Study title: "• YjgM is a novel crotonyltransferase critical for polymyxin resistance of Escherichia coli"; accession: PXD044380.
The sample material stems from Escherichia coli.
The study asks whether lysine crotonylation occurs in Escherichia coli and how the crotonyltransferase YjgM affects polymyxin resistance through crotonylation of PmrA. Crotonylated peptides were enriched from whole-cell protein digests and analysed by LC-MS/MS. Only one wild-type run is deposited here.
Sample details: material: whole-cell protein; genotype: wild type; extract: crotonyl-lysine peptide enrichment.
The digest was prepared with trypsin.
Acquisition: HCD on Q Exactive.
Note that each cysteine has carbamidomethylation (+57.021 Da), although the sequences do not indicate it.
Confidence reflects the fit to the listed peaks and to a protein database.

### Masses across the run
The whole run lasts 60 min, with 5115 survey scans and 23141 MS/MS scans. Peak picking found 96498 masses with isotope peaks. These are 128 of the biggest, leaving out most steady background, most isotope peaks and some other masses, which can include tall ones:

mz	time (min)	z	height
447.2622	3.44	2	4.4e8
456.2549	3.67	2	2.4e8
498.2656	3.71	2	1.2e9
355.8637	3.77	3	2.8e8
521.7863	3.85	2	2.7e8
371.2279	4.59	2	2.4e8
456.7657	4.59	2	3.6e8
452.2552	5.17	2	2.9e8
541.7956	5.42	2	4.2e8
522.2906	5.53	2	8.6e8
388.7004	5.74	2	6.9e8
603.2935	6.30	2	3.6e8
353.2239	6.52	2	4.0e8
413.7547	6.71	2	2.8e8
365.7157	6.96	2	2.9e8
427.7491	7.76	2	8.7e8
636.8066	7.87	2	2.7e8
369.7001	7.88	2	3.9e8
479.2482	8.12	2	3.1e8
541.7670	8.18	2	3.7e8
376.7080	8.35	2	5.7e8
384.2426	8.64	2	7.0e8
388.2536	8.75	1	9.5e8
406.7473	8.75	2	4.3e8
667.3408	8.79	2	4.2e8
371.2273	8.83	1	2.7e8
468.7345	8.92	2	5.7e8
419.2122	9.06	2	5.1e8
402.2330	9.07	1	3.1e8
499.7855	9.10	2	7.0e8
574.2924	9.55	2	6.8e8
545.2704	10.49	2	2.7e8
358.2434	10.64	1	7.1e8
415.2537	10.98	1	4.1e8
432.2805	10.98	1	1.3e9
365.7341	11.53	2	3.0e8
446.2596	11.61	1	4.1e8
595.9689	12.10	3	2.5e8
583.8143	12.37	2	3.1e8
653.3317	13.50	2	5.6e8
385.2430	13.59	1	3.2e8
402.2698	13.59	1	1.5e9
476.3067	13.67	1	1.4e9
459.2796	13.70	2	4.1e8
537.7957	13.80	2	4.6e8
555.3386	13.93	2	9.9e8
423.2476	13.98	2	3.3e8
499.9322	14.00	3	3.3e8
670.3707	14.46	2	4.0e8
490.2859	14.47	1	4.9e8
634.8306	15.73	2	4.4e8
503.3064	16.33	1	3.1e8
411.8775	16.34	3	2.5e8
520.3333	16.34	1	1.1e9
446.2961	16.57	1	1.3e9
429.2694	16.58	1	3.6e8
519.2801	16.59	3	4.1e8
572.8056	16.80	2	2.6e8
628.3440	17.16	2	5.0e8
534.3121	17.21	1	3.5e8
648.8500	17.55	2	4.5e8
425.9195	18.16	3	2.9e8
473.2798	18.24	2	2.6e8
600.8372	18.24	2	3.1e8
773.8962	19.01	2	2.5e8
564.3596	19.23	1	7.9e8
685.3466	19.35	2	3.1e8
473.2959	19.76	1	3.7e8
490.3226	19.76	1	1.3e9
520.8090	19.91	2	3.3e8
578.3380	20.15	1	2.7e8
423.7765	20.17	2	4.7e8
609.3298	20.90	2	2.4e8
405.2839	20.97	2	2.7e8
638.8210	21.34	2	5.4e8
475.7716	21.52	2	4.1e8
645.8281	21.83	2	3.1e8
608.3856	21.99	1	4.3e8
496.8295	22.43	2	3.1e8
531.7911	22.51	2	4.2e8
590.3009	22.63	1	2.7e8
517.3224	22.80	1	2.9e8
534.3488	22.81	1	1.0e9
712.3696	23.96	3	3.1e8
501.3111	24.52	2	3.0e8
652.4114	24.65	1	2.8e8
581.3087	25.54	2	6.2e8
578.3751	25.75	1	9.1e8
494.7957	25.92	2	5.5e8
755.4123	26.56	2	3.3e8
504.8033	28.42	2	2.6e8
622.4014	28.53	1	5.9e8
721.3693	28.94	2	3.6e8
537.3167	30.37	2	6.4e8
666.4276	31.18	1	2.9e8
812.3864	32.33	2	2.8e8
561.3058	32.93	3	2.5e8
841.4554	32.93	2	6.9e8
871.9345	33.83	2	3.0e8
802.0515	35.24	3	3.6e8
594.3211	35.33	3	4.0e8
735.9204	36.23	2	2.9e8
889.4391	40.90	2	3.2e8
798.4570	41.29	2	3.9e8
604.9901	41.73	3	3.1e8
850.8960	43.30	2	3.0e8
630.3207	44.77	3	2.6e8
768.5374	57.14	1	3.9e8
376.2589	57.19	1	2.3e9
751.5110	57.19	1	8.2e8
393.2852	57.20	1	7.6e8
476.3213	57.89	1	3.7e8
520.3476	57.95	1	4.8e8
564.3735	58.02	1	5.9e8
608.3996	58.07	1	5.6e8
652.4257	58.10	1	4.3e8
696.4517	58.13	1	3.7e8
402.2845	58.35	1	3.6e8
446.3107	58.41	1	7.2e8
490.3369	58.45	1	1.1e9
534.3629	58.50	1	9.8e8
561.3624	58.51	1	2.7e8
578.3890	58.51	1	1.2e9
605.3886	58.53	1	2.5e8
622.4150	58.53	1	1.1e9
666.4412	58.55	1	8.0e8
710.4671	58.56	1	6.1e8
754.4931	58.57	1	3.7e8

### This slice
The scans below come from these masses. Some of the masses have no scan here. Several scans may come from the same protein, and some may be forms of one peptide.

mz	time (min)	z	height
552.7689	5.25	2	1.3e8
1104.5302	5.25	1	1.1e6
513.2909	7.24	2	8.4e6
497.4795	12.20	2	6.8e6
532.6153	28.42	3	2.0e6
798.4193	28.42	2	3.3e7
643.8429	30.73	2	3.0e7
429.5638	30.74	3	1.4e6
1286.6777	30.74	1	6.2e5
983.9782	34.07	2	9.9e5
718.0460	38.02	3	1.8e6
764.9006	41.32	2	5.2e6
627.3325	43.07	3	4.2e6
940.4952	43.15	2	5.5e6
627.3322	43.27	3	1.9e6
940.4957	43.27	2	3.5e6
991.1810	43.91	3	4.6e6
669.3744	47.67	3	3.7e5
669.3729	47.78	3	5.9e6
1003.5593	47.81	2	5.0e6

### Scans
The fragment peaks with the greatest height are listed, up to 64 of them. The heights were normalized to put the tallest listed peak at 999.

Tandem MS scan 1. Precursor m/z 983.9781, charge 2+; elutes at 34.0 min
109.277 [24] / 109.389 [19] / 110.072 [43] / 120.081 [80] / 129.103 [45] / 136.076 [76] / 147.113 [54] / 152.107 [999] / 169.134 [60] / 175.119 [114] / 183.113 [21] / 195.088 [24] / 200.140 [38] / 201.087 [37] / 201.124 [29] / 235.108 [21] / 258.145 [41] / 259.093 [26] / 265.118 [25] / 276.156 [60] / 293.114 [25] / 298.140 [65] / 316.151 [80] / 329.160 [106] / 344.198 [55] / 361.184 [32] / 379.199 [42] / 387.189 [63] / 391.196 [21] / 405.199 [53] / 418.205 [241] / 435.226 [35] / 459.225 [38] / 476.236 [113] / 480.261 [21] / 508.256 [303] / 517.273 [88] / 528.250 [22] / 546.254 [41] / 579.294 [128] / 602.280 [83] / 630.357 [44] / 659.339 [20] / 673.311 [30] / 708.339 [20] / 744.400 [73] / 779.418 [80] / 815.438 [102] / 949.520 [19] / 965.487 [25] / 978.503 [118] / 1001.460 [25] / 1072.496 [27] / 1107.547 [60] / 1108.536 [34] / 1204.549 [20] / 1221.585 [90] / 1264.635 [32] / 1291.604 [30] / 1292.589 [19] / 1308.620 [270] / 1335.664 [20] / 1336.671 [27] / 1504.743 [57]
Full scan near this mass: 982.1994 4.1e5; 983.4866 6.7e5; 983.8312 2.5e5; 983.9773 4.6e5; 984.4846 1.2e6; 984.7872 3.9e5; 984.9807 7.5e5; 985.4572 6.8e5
ID: LSDFK[Crotonyl]SNEYANLVGGER
Chance of being right: 99%
From: Phosphoenolpyruvate synthase (ppsA, P23538)
Fragment annotation:
120.081  F immonium
136.076  Y immonium
175.119  y(1)
183.113  b(2)-H2O
201.124  b(2)
298.140  b(3)-H2O
316.151  b(3)
361.184  y(3)
418.205  y(4)
459.225  int DFK[Crotonyl]
517.273  y(5)
546.254  int SDFK[Crotonyl]
630.357  y(6)
659.339  b(5)
744.400  y(7)
815.438  y(8)
978.503  y(9)
1107.547  y(10)
1204.549  y(11)-NH3
1221.585  y(11)
1291.604  y(12)-NH3
1308.620  y(12)
1504.743  y(13)

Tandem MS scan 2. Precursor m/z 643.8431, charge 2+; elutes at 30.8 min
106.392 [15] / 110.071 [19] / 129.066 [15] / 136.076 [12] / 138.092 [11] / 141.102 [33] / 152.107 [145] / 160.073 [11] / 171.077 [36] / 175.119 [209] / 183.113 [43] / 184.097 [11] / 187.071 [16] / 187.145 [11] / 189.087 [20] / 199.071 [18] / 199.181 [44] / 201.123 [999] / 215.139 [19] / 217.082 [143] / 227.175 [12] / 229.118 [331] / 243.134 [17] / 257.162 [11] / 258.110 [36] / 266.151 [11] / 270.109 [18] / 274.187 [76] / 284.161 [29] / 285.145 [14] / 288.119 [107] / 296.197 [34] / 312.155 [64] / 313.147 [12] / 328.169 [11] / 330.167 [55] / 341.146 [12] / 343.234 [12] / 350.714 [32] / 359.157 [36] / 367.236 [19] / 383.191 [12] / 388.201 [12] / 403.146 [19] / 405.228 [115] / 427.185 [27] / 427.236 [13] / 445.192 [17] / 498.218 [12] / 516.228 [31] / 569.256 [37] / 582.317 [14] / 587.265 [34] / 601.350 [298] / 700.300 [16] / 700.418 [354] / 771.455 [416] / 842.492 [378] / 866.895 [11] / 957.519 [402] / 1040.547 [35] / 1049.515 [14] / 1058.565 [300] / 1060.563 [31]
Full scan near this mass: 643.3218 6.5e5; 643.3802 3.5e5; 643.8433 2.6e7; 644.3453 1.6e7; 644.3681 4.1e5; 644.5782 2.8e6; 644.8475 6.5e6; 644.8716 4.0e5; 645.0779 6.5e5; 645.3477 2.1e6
ID: DLTDAAVK[Crotonyl]MVR
Chance of being right: 99%
From: ATP-dependent protease ATPase subunit HslU (hslU, P0A6H6)
Fragment annotation:
175.119  y(1)
187.071  int DA
187.145  int LT-CO
189.087  int TD-CO
199.071  int TD-H2O
201.123  a(2)
215.139  int LT
217.082  int TD
229.118  b(2)
257.162  y(2)-NH3
258.110  int DAA
270.109  int TDA-H2O
274.187  y(2)
288.119  int TDA
296.197  int VK[Crotonyl]
312.155  b(3)-H2O
328.169  int K[Crotonyl]M
330.167  b(3)
350.714  y(5)^2
359.157  int TDAA
367.236  int AVK[Crotonyl]
388.201  y(3)-NH3
405.228  y(3)
427.185  b(4)-H2O
427.236  int VK[Crotonyl]M
445.192  b(4)
498.218  b(5)-H2O
516.228  b(5)
569.256  b(6)-H2O
587.265  b(6)
601.350  y(4)
700.418  y(5)
771.455  y(6)
842.492  y(7)
957.519  y(8)
1040.547  y(9)-H2O
1058.565  y(9)

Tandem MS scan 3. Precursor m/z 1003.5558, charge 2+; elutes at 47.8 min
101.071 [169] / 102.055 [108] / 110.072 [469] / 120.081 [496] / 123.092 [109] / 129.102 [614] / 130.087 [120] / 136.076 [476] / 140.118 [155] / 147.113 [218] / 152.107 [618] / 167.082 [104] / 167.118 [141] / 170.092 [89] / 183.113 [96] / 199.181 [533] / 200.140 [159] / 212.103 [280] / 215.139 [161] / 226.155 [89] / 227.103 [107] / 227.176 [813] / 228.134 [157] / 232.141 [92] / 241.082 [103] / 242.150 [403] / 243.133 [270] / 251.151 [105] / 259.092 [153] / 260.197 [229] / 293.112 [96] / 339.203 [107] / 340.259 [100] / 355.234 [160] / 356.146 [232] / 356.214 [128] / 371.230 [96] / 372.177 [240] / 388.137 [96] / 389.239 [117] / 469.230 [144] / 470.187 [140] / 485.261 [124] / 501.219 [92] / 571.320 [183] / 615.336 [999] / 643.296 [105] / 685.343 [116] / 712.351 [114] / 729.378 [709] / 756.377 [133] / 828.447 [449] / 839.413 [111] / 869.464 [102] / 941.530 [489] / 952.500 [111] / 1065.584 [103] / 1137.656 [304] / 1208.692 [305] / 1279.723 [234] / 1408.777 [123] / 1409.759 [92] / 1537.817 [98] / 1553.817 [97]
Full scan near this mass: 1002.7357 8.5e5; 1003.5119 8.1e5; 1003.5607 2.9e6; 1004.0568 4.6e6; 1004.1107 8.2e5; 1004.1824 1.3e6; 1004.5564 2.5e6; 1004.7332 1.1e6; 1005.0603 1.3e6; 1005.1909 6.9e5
ID: LLIEEEAAK[Crotonyl]LVNPEELK
Chance of being right: 99%
From: ATP-dependent protease ATPase subunit HslU (hslU, P0A6H6)
Fragment annotation:
102.055  E immonium
129.102  y(1)-H2O
130.087  y(1)-NH3
147.113  y(1)
199.181  a(2)
212.103  int NP
215.139  int IE-CO
227.103  int PE
227.176  b(2)
241.082  int EE-H2O
243.133  int IE
259.092  int EE
260.197  y(2)
339.203  int AAK[Crotonyl]
340.259  b(3)
356.146  int PEE
371.230  y(3)-H2O
372.177  int IEE
388.137  int EEE
389.239  y(3)
469.230  int PEEL
470.187  int NPEE
485.261  int LIEE
501.219  int IEEE
615.336  y(5)
712.351  y(6)-NH3
729.378  y(6)
828.447  y(7)
869.464  b(8)
941.530  y(8)
1065.584  b(9)
1137.656  y(9)
1208.692  y(10)
1279.723  y(11)
1408.777  y(12)
1537.817  y(13)

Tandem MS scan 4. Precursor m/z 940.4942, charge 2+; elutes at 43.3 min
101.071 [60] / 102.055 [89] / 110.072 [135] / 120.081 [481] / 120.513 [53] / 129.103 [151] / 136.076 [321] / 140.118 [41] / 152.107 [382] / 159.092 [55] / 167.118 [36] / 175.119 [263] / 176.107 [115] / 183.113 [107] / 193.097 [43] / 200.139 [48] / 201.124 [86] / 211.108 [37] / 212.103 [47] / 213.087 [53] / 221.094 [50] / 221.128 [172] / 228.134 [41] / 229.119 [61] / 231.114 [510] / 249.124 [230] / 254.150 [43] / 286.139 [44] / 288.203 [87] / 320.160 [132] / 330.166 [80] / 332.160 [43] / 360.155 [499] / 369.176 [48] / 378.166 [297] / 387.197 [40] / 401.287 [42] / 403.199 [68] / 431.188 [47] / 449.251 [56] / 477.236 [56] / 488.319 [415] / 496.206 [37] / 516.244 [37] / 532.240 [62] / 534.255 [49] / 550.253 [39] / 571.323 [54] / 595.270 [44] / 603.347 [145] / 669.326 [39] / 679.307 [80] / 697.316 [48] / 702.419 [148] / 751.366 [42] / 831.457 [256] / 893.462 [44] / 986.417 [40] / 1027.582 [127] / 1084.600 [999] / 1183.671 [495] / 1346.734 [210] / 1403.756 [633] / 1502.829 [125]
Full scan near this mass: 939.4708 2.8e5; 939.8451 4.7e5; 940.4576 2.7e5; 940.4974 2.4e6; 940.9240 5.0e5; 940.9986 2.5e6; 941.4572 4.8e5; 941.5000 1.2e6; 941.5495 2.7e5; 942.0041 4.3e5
ID: FTEVGYVGK[Crotonyl]EVDSIIR
Chance of being right: 99%
From: ATP-dependent protease ATPase subunit HslU (hslU, P0A6H6)
Fragment annotation:
102.055  E immonium
120.081  F immonium
136.076  Y immonium
175.119  y(1)
183.113  int SI-H2O
193.097  int GY-CO
201.124  int SI
211.108  int EV-H2O
221.094  int GY
221.128  a(2)
229.119  int EV
231.114  b(2)-H2O
249.124  b(2)
254.150  int GK[Crotonyl]
286.139  int EVG
288.203  y(2)
320.160  int VGY
330.166  int TEV
360.155  b(3)-H2O
378.166  b(3)
401.287  y(3)
477.236  b(4)
488.319  y(4)
516.244  b(5)-H2O
534.255  b(5)
603.347  y(5)
669.326  a(6)
679.307  b(6)-H2O
697.316  b(6)
702.419  y(6)
831.457  y(7)
1027.582  y(8)
1084.600  y(9)
1183.671  y(10)
1346.734  y(11)
1403.756  y(12)
1502.829  y(13)

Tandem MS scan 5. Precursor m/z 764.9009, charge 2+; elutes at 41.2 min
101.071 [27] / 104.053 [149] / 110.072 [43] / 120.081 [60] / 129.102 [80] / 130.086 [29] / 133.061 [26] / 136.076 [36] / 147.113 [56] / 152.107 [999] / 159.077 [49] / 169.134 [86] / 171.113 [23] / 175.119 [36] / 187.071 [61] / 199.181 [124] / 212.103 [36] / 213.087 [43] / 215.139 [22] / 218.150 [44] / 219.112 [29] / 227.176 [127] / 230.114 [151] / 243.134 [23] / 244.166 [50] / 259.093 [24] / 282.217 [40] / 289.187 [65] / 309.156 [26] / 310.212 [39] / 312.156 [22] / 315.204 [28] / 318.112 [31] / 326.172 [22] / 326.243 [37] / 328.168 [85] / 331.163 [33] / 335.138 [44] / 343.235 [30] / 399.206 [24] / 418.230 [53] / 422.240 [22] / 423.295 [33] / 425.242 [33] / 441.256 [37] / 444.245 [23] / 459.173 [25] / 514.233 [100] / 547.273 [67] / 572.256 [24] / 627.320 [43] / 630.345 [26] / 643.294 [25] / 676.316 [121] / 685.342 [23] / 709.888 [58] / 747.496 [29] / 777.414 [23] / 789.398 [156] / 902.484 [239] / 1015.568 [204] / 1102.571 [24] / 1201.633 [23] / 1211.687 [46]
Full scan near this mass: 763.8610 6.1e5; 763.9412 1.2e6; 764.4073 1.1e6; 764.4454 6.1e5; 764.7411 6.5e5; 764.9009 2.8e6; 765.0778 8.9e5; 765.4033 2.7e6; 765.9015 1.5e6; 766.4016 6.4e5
ID: DAMK[Crotonyl]LLIEEEAAK
Chance of being right: 99%
From: ATP-dependent protease ATPase subunit HslU (hslU, P0A6H6)
Fragment annotation:
104.053  M immonium
129.102  y(1)-H2O
130.086  y(1)-NH3
147.113  y(1)
159.077  a(2)
187.071  b(2)
218.150  y(2)
289.187  y(3)
318.112  b(3)
399.206  int AMK[Crotonyl]
418.230  y(4)
423.295  int K[Crotonyl]LL
441.256  int MK[Crotonyl]L
459.173  int EEEA
514.233  b(4)
547.273  y(5)
627.320  b(5)
676.316  y(6)
789.398  y(7)
902.484  y(8)
1015.568  y(9)
1211.687  y(10)

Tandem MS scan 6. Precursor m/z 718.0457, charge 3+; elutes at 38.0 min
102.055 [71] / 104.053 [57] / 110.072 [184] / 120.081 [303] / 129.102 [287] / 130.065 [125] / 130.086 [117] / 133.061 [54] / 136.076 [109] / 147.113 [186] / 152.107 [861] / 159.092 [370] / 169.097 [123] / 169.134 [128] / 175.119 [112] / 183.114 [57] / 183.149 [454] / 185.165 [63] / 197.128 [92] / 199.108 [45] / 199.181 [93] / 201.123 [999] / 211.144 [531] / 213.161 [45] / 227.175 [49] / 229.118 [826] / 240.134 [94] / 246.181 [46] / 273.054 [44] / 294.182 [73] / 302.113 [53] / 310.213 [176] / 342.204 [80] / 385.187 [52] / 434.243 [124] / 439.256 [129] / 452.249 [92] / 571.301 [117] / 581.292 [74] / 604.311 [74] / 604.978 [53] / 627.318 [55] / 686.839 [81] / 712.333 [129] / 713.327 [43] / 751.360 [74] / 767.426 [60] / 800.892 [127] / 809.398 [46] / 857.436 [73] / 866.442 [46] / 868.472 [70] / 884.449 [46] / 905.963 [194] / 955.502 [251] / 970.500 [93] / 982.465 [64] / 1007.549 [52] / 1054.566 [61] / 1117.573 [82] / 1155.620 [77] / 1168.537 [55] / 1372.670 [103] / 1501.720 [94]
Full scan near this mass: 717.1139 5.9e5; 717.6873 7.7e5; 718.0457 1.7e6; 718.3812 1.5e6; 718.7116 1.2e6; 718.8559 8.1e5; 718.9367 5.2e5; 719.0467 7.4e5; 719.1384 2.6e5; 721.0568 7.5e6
ID: DLLPLVEGCTVSTK[Crotonyl]HGMVK
Chance of being right: 99%
From: ATP-dependent protease ATPase subunit HslU (hslU, P0A6H6)
Fragment annotation:
102.055  E immonium
104.053  M immonium
110.072  H immonium
129.102  y(1)-H2O
130.086  y(1)-NH3
147.113  y(1)
183.149  int LP-CO
185.165  int LV-CO
199.181  int LL-CO
201.123  a(2)
211.144  int LP
213.161  int LV
227.175  int LL
229.118  b(2)
246.181  y(2)
310.213  int PLV
342.204  b(3)
434.243  y(4)
439.256  b(4)
571.301  y(5)
604.311  y(16)^3
686.839  y(12)^2
751.360  y(13)^2
767.426  y(6)
800.892  y(14)^2
857.436  y(15)^2
868.472  y(7)
905.963  y(16)^2
955.502  y(8)
1054.566  y(9)
1155.620  y(10)
1372.670  y(12)
1501.720  y(13)

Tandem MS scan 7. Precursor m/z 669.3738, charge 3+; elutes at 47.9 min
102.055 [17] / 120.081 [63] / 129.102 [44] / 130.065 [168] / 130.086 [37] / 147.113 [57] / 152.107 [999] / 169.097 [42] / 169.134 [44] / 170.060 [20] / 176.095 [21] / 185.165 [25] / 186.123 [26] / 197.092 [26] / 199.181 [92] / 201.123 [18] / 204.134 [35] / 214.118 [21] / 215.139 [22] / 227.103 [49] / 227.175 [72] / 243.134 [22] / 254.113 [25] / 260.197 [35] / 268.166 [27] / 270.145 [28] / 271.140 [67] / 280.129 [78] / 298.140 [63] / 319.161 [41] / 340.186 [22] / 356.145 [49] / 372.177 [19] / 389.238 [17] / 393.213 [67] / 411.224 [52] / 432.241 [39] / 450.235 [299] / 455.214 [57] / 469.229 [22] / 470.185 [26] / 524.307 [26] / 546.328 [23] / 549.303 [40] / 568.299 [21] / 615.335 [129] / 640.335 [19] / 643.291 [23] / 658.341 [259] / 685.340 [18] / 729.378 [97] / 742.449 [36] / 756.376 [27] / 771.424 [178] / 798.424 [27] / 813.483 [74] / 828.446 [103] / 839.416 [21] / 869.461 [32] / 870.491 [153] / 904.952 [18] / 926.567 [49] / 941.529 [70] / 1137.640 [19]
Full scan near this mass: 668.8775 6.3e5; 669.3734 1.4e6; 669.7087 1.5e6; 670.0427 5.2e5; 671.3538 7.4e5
The same neutral mass as scan 3, at another charge and at about the same time. The peaks in common include that scan's b(8), y(1), y(2), y(3), y(5), y(6), y(7) and y(8).
ID: LLIEEEAAK[Crotonyl]LVNPEELK
Chance of being right: 99%
From: ATP-dependent protease ATPase subunit HslU (hslU, P0A6H6)
Fragment annotation:
102.055  E immonium
129.102  y(1)-H2O
130.086  y(1)-NH3
147.113  y(1)
199.181  a(2)
227.175  b(2)
260.197  y(2)
389.238  y(3)
615.335  y(5)
729.378  y(6)
798.424  b(7)
828.446  y(7)
869.461  b(8)
941.529  y(8)

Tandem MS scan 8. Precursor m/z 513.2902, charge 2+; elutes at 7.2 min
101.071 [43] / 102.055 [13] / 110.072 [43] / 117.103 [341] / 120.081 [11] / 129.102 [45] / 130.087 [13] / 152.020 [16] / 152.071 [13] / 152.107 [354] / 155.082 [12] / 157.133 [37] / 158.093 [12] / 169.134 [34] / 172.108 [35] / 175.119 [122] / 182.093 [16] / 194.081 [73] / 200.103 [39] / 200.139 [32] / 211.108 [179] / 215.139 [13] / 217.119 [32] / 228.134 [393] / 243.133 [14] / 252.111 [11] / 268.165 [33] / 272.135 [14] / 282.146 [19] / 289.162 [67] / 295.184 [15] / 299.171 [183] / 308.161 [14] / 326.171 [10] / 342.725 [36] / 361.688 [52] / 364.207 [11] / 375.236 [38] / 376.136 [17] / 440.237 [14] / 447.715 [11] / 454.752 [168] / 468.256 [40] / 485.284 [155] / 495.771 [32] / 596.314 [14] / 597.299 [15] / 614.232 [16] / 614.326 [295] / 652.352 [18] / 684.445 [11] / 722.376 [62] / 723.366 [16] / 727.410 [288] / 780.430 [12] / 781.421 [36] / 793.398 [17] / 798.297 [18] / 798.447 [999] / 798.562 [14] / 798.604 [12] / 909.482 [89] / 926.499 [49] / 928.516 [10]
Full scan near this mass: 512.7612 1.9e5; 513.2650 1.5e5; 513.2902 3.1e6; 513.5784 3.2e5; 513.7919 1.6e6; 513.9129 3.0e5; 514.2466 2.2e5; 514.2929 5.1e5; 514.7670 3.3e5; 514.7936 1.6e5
ID: VQAIEK[Crotonyl]NR
Chance of being right: 99%
From: ATP-dependent protease ATPase subunit HslU (hslU, P0A6H6)
Fragment annotation:
101.071  Q immonium
102.055  E immonium
158.093  y(1)-NH3
172.108  int QA-CO
175.119  y(1)
200.103  int QA
200.139  a(2)
211.108  b(2)-NH3
215.139  int IE-CO
228.134  b(2)
243.133  int IE
272.135  y(2)-NH3
282.146  b(3)-NH3
289.162  y(2)
299.171  b(3)
308.161  int EK[Crotonyl]-H2O
326.171  int EK[Crotonyl]
364.207  y(5)^2
454.752  y(7)-H2O^2
468.256  y(3)-NH3
485.284  y(3)
596.314  y(4)-H2O
597.299  y(4)-NH3
614.326  y(4)
727.410  y(5)
780.430  y(6)-H2O
781.421  y(6)-NH3
798.447  y(6)
909.482  y(7)-NH3
926.499  y(7)

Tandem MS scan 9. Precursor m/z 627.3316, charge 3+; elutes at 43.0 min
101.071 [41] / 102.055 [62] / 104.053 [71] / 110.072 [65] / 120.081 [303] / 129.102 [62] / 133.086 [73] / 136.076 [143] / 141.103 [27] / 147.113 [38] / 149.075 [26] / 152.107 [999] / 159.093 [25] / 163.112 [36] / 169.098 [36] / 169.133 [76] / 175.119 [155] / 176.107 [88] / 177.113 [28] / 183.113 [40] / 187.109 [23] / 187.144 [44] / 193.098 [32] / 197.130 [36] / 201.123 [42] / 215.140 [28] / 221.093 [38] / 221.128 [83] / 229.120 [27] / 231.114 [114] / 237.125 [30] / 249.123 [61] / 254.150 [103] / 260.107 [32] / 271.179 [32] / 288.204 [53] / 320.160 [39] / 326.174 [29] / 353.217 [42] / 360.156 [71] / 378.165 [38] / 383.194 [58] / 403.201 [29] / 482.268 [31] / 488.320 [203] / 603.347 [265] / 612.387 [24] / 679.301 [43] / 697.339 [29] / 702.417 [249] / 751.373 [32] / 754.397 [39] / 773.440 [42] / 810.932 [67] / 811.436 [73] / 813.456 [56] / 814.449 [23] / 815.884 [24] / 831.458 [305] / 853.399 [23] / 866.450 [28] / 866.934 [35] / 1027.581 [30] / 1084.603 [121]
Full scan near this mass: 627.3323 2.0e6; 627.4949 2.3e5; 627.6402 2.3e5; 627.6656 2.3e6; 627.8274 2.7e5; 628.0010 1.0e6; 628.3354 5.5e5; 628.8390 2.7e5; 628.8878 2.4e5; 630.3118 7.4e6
Same neutral mass as scan 4, in a different charge state and at about the same time. The peaks in common include scan 4's y(1), y(2), y(4), y(5), y(6), y(7), y(8) and y(9).
ID: FTEVGYVGK[Crotonyl]EVDSIIR
Chance of being right: 99%
From: ATP-dependent protease ATPase subunit HslU (hslU, P0A6H6)
Fragment annotation:
102.055  E immonium
120.081  F immonium
136.076  Y immonium
175.119  y(1)
183.113  int SI-H2O
193.098  int GY-CO
201.123  int SI
221.093  int GY
221.128  a(2)
229.120  int EV
231.114  b(2)-H2O
249.123  b(2)
254.150  int GK[Crotonyl]
271.179  y(2)-NH3
288.204  y(2)
320.160  int VGY
326.174  int K[Crotonyl]E
353.217  int VGK[Crotonyl]
360.156  b(3)-H2O
378.165  b(3)
383.194  int GK[Crotonyl]E
488.320  y(4)
603.347  y(5)
702.417  y(6)
831.458  y(7)
1027.581  y(8)
1084.603  y(9)

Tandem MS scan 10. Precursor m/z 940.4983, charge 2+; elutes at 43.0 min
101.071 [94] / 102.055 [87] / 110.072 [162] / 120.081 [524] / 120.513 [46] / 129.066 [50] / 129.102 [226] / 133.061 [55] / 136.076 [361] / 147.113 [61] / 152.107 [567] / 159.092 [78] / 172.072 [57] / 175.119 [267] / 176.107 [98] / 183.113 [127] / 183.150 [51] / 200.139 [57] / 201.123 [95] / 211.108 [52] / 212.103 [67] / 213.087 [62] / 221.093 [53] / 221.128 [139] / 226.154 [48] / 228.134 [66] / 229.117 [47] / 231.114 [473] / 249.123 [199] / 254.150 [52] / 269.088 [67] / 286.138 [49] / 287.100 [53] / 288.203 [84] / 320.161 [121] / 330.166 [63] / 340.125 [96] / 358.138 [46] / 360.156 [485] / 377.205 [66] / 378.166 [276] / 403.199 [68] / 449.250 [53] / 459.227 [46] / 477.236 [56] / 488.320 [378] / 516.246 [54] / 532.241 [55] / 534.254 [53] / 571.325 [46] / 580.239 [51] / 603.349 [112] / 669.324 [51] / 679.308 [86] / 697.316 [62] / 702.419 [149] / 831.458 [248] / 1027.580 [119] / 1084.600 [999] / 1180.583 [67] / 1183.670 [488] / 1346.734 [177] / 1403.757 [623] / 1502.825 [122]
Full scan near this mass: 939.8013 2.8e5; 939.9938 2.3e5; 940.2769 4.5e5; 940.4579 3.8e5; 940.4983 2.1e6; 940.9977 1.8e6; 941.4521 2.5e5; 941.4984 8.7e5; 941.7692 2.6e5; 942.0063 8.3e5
Same precursor as scan 4 and at about the same time. The peaks in common include that scan's y(6), y(7), y(8), y(9), y(10), y(11), y(12) and y(13).
ID: FTEVGYVGK[Crotonyl]EVDSIIR
Chance of being right: 99%
From: ATP-dependent protease ATPase subunit HslU (hslU, P0A6H6)
Fragment annotation:
102.055  E immonium
120.081  F immonium
136.076  Y immonium
175.119  y(1)
183.113  int SI-H2O
201.123  int SI
211.108  int EV-H2O
221.093  int GY
221.128  a(2)
226.154  int GK[Crotonyl]-CO
229.117  int EV
231.114  b(2)-H2O
249.123  b(2)
254.150  int GK[Crotonyl]
286.138  int EVG
288.203  y(2)
320.161  int VGY
330.166  int TEV
360.156  b(3)-H2O
378.166  b(3)
459.227  b(4)-H2O
477.236  b(4)
488.320  y(4)
516.246  b(5)-H2O
534.254  b(5)
603.349  y(5)
669.324  a(6)
679.308  b(6)-H2O
697.316  b(6)
702.419  y(6)
831.458  y(7)
1027.580  y(8)
1084.600  y(9)
1183.670  y(10)
1346.734  y(11)
1403.757  y(12)
1502.825  y(13)

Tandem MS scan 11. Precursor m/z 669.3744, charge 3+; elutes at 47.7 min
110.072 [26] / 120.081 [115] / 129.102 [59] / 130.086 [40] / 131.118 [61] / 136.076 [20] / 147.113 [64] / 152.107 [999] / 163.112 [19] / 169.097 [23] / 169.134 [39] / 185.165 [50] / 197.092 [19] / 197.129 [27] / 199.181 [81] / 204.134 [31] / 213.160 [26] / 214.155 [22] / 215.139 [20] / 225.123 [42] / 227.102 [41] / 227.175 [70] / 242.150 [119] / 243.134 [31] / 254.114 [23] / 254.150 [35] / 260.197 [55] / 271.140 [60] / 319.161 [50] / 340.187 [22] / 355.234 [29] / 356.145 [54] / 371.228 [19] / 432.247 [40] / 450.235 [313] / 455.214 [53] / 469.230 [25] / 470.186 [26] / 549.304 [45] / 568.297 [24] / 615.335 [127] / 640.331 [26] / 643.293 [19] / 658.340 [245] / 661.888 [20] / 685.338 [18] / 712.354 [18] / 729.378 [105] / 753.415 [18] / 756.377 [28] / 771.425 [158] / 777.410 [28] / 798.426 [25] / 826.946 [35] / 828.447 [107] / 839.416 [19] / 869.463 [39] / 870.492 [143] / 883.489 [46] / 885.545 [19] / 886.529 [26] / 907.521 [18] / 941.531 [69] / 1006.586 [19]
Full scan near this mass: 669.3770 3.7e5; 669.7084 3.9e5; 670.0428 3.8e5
Same precursor as scan 7 and at about the same time. The peaks in common include that scan's b(7), b(8), y(1), y(2), y(5), y(6), y(7) and y(8).
ID: LLIEEEAAK[Crotonyl]LVNPEELK
Chance of being right: 99%
From: ATP-dependent protease ATPase subunit HslU (hslU, P0A6H6)
Fragment annotation:
129.102  y(1)-H2O
130.086  y(1)-NH3
147.113  y(1)
199.181  a(2)
227.175  b(2)
260.197  y(2)
371.228  y(3)-H2O
615.335  y(5)
712.354  y(6)-NH3
729.378  y(6)
798.426  b(7)
828.447  y(7)
869.463  b(8)
941.531  y(8)

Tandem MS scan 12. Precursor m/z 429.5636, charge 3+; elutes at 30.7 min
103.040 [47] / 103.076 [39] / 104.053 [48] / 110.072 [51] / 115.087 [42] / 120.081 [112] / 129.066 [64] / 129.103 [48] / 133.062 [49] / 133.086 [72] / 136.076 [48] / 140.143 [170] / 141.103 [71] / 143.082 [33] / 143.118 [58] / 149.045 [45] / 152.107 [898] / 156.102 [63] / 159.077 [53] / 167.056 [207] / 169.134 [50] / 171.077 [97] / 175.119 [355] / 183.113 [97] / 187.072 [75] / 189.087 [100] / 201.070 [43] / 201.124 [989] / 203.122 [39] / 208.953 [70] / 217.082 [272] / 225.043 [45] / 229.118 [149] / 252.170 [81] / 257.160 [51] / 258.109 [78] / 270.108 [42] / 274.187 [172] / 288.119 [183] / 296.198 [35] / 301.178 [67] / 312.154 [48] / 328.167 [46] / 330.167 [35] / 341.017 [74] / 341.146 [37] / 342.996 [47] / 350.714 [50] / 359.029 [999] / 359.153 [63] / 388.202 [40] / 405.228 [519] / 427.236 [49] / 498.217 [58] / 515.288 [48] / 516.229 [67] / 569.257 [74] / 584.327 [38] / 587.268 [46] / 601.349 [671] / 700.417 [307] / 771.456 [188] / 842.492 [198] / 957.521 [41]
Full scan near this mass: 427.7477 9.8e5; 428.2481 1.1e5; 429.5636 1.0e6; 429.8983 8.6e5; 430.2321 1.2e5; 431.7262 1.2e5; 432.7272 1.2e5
Same neutral mass as scan 2, in a different charge state and at about the same time. Recurring here: scan 2's y(2), y(3), y(4), y(5), y(5)^2, y(6), y(7) and y(8).
ID: DLTDAAVK[Crotonyl]MVR
Chance of being right: 99%
From: ATP-dependent protease ATPase subunit HslU (hslU, P0A6H6)
Fragment annotation:
104.053  M immonium
115.087  int AA-CO
143.082  int AA
159.077  int DA-CO
175.119  y(1)
187.072  int DA
189.087  int TD-CO
201.124  a(2)
217.082  int TD
229.118  b(2)
257.160  y(2)-NH3
258.109  int DAA
270.108  int TDA-H2O
274.187  y(2)
288.119  int TDA
296.198  int VK[Crotonyl]
301.178  y(4)^2
312.154  b(3)-H2O
328.167  int K[Crotonyl]M
330.167  b(3)
350.714  y(5)^2
388.202  y(3)-NH3
405.228  y(3)
427.236  int VK[Crotonyl]M
498.217  b(5)-H2O
516.229  b(5)
569.257  b(6)-H2O
584.327  y(4)-NH3
587.268  b(6)
601.349  y(4)
700.417  y(5)
771.456  y(6)
842.492  y(7)
957.521  y(8)

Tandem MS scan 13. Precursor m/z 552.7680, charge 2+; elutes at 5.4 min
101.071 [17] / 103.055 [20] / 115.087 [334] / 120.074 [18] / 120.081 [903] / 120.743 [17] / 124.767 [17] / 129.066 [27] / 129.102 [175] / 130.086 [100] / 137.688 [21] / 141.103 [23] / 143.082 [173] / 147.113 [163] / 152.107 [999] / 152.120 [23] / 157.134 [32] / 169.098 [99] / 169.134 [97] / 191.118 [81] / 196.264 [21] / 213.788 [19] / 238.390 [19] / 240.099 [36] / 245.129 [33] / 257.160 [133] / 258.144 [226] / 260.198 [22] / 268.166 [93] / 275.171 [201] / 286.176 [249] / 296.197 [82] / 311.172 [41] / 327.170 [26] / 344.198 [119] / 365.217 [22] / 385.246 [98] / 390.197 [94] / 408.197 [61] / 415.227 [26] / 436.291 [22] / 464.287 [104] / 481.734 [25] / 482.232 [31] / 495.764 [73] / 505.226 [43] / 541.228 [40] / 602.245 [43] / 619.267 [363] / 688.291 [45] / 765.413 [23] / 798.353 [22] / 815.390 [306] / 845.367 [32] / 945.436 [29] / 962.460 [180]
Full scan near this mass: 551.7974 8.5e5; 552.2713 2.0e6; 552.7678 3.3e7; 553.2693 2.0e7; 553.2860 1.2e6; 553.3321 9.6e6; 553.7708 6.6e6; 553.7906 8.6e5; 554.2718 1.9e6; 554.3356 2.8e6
ID: AAFK[Crotonyl]NDDQK
Chance of being right: 99%
From: FKBP-type peptidyl-prolyl cis-trans isomerase FkpA (fkpA, P65765)
Fragment annotation:
101.071  Q immonium
115.087  a(2)
120.081  F immonium
129.102  y(1)-H2O
130.086  y(1)-NH3
143.082  b(2)
147.113  y(1)
257.160  y(2)-H2O
258.144  y(2)-NH3
275.171  y(2)
311.172  int K[Crotonyl]N
344.198  int FK[Crotonyl]
390.197  y(3)
408.197  y(6)^2
481.734  y(7)^2
505.226  y(4)
541.228  int K[Crotonyl]NDD
602.245  y(5)-NH3
619.267  y(5)
815.390  y(6)
945.436  y(7)-NH3
962.460  y(7)

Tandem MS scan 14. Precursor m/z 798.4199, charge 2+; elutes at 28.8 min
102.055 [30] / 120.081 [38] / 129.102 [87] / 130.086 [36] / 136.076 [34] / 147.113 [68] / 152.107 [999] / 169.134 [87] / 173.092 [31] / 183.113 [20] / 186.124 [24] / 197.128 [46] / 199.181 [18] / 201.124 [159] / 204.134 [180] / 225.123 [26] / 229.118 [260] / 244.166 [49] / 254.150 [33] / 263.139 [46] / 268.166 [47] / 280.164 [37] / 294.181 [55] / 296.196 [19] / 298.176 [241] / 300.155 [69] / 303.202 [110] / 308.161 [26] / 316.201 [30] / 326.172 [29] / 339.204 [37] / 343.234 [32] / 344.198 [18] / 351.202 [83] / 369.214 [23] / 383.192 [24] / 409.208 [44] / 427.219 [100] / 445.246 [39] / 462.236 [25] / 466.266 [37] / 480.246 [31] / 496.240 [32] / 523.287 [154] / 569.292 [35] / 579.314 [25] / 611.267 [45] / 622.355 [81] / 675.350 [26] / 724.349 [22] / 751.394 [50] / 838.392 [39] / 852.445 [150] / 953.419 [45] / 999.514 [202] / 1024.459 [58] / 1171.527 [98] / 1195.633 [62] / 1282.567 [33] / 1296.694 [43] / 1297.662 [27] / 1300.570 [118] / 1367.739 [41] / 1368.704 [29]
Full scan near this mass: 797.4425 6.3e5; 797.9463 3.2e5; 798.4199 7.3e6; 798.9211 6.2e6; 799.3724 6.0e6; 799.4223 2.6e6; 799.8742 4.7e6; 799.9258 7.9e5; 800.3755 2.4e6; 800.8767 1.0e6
ID: VEATK[Crotonyl]FTEVGYVGK
Chance of being right: 99%
From: ATP-dependent protease ATPase subunit HslU (hslU, P0A6H6)
Fragment annotation:
102.055  E immonium
120.081  F immonium
129.102  y(1)-H2O
130.086  y(1)-NH3
136.076  Y immonium
147.113  y(1)
186.124  y(2)-H2O
201.124  a(2)
204.134  y(2)
229.118  b(2)
300.155  b(3)
303.202  y(3)
351.202  int ATK[Crotonyl]-H2O
369.214  int ATK[Crotonyl]
383.192  b(4)-H2O
445.246  int TK[Crotonyl]F
466.266  y(4)
523.287  y(5)
579.314  b(5)-H2O
622.355  y(6)
751.394  y(7)
852.445  y(8)
999.514  y(9)
1195.633  y(10)
1296.694  y(11)

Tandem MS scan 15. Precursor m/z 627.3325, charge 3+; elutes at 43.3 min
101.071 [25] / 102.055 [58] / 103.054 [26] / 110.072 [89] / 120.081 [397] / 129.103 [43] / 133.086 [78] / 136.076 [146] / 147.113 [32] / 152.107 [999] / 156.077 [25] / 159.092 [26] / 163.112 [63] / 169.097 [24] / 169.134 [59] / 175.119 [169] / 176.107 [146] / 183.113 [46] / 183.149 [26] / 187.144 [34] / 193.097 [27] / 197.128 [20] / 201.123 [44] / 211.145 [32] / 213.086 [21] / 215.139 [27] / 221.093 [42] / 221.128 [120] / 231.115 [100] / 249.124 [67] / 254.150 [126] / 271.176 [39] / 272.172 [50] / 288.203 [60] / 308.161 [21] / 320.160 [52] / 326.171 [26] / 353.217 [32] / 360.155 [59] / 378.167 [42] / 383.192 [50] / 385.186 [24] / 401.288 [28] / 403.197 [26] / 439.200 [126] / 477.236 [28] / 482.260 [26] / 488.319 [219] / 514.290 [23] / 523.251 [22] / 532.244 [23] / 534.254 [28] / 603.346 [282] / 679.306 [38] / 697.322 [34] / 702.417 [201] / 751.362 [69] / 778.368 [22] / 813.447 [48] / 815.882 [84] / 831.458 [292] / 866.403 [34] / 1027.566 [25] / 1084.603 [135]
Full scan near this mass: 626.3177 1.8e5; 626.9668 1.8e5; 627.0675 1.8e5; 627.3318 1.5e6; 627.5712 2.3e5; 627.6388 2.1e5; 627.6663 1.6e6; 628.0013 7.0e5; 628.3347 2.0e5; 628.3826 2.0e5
The same neutral mass as scan 4, at another charge and at about the same time. Shared peaks include scan 4's y(1), y(2), y(3), y(4), y(5), y(6), y(7) and y(9).
ID: FTEVGYVGK[Crotonyl]EVDSIIR
Chance of being right: 99%
From: ATP-dependent protease ATPase subunit HslU (hslU, P0A6H6)
Fragment annotation:
102.055  E immonium
120.081  F immonium
136.076  Y immonium
175.119  y(1)
183.113  int SI-H2O
193.097  int GY-CO
201.123  int SI
221.093  int GY
221.128  a(2)
231.115  b(2)-H2O
249.124  b(2)
254.150  int GK[Crotonyl]
271.176  y(2)-NH3
288.203  y(2)
308.161  int K[Crotonyl]E-H2O
320.160  int VGY
326.171  int K[Crotonyl]E
353.217  int VGK[Crotonyl]
360.155  b(3)-H2O
378.167  b(3)
383.192  int GK[Crotonyl]E
401.288  y(3)
477.236  b(4)
482.260  int VGK[Crotonyl]E
488.319  y(4)
514.290  y(8)^2
534.254  b(5)
603.346  y(5)
679.306  b(6)-H2O
697.322  b(6)
702.417  y(6)
778.368  b(7)-H2O
813.447  y(7)-H2O
831.458  y(7)
1084.603  y(9)

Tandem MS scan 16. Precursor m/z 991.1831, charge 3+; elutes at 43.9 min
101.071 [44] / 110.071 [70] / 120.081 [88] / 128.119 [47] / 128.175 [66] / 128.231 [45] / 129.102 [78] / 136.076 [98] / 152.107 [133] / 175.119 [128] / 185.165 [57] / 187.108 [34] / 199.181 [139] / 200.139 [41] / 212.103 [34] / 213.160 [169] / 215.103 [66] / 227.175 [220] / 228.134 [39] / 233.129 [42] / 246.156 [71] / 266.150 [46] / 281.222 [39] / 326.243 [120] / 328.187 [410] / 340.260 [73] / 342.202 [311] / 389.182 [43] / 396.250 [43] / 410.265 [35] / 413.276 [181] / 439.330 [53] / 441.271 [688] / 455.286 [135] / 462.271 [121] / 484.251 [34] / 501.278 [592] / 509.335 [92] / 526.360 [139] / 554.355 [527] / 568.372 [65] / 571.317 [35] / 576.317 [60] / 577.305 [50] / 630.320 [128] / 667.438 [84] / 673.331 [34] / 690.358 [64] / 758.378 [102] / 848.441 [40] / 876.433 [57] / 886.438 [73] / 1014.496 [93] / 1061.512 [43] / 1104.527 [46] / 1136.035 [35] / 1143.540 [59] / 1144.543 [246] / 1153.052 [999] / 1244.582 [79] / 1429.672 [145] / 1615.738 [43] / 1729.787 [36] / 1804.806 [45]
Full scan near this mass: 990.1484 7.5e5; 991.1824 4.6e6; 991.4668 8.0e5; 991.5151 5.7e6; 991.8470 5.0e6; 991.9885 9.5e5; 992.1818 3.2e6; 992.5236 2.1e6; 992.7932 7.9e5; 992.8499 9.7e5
ID: ILDVLIPPAK[Crotonyl]NNWGQTEQQQEPSAAR
Chance of being right: 99%
From: ATP-dependent protease ATPase subunit HslU (hslU, P0A6H6)
Fragment annotation:
101.071  Q immonium
175.119  y(1)
185.165  int VL-CO
187.108  int DV-CO
199.181  a(2)
213.160  int VL
215.103  int DV
227.175  b(2)
246.156  y(2)
266.150  int PPA
326.243  int VLI
328.187  int LDV
342.202  b(3)
413.276  a(4)
441.271  b(4)
462.271  int PPAK[Crotonyl]
484.251  y(5)-NH3
501.278  y(5)
526.360  a(5)
554.355  b(5)
576.317  int PPAK[Crotonyl]N
630.320  y(6)
667.438  b(6)
690.358  int PPAK[Crotonyl]NN
758.378  y(7)
886.438  y(8)
1014.496  y(9)
1104.527  y(19)^2
1143.540  y(10)
1144.543  y(20)-NH3^2
1153.052  y(20)^2
1244.582  y(11)
1429.672  y(13)
1615.738  y(14)
1729.787  y(15)

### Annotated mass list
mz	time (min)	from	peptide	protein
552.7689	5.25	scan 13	AAFK[Crotonyl]NDDQK	fkpA
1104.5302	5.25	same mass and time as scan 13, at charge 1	AAFK[Crotonyl]NDDQK	fkpA
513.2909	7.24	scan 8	VQAIEK[Crotonyl]NR	hslU
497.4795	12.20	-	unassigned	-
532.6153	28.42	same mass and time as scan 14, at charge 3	VEATK[Crotonyl]FTEVGYVGK	hslU
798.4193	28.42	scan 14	VEATK[Crotonyl]FTEVGYVGK	hslU
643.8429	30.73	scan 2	DLTDAAVK[Crotonyl]MVR	hslU
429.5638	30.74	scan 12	DLTDAAVK[Crotonyl]MVR	hslU
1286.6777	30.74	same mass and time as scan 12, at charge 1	DLTDAAVK[Crotonyl]MVR	hslU
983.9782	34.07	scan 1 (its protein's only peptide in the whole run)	LSDFK[Crotonyl]SNEYANLVGGER	ppsA (rests on one peptide)
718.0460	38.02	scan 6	DLLPLVEGCTVSTK[Crotonyl]HGMVK	hslU
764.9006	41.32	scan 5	DAMK[Crotonyl]LLIEEEAAK	hslU
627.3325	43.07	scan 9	FTEVGYVGK[Crotonyl]EVDSIIR	hslU
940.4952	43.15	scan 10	FTEVGYVGK[Crotonyl]EVDSIIR	hslU
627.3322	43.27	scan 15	FTEVGYVGK[Crotonyl]EVDSIIR	hslU
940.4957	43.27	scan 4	FTEVGYVGK[Crotonyl]EVDSIIR	hslU
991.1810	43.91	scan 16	ILDVLIPPAK[Crotonyl]NNWGQTEQQQEPSAAR	hslU
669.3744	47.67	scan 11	LLIEEEAAK[Crotonyl]LVNPEELK	hslU
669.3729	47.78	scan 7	LLIEEEAAK[Crotonyl]LVNPEELK	hslU
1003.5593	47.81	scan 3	LLIEEEAAK[Crotonyl]LVNPEELK	hslU

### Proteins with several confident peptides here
- Scans 2, 3, 4, 5, 6, 7, 8, 9, 10, 11, 12, 14, 15 and 16: 8 peptides of ATP-dependent protease ATPase subunit HslU (hslU, P0A6H6). These scans cover residues 81-120, 131-156, 220-240 and 280-298 of its 443 residues.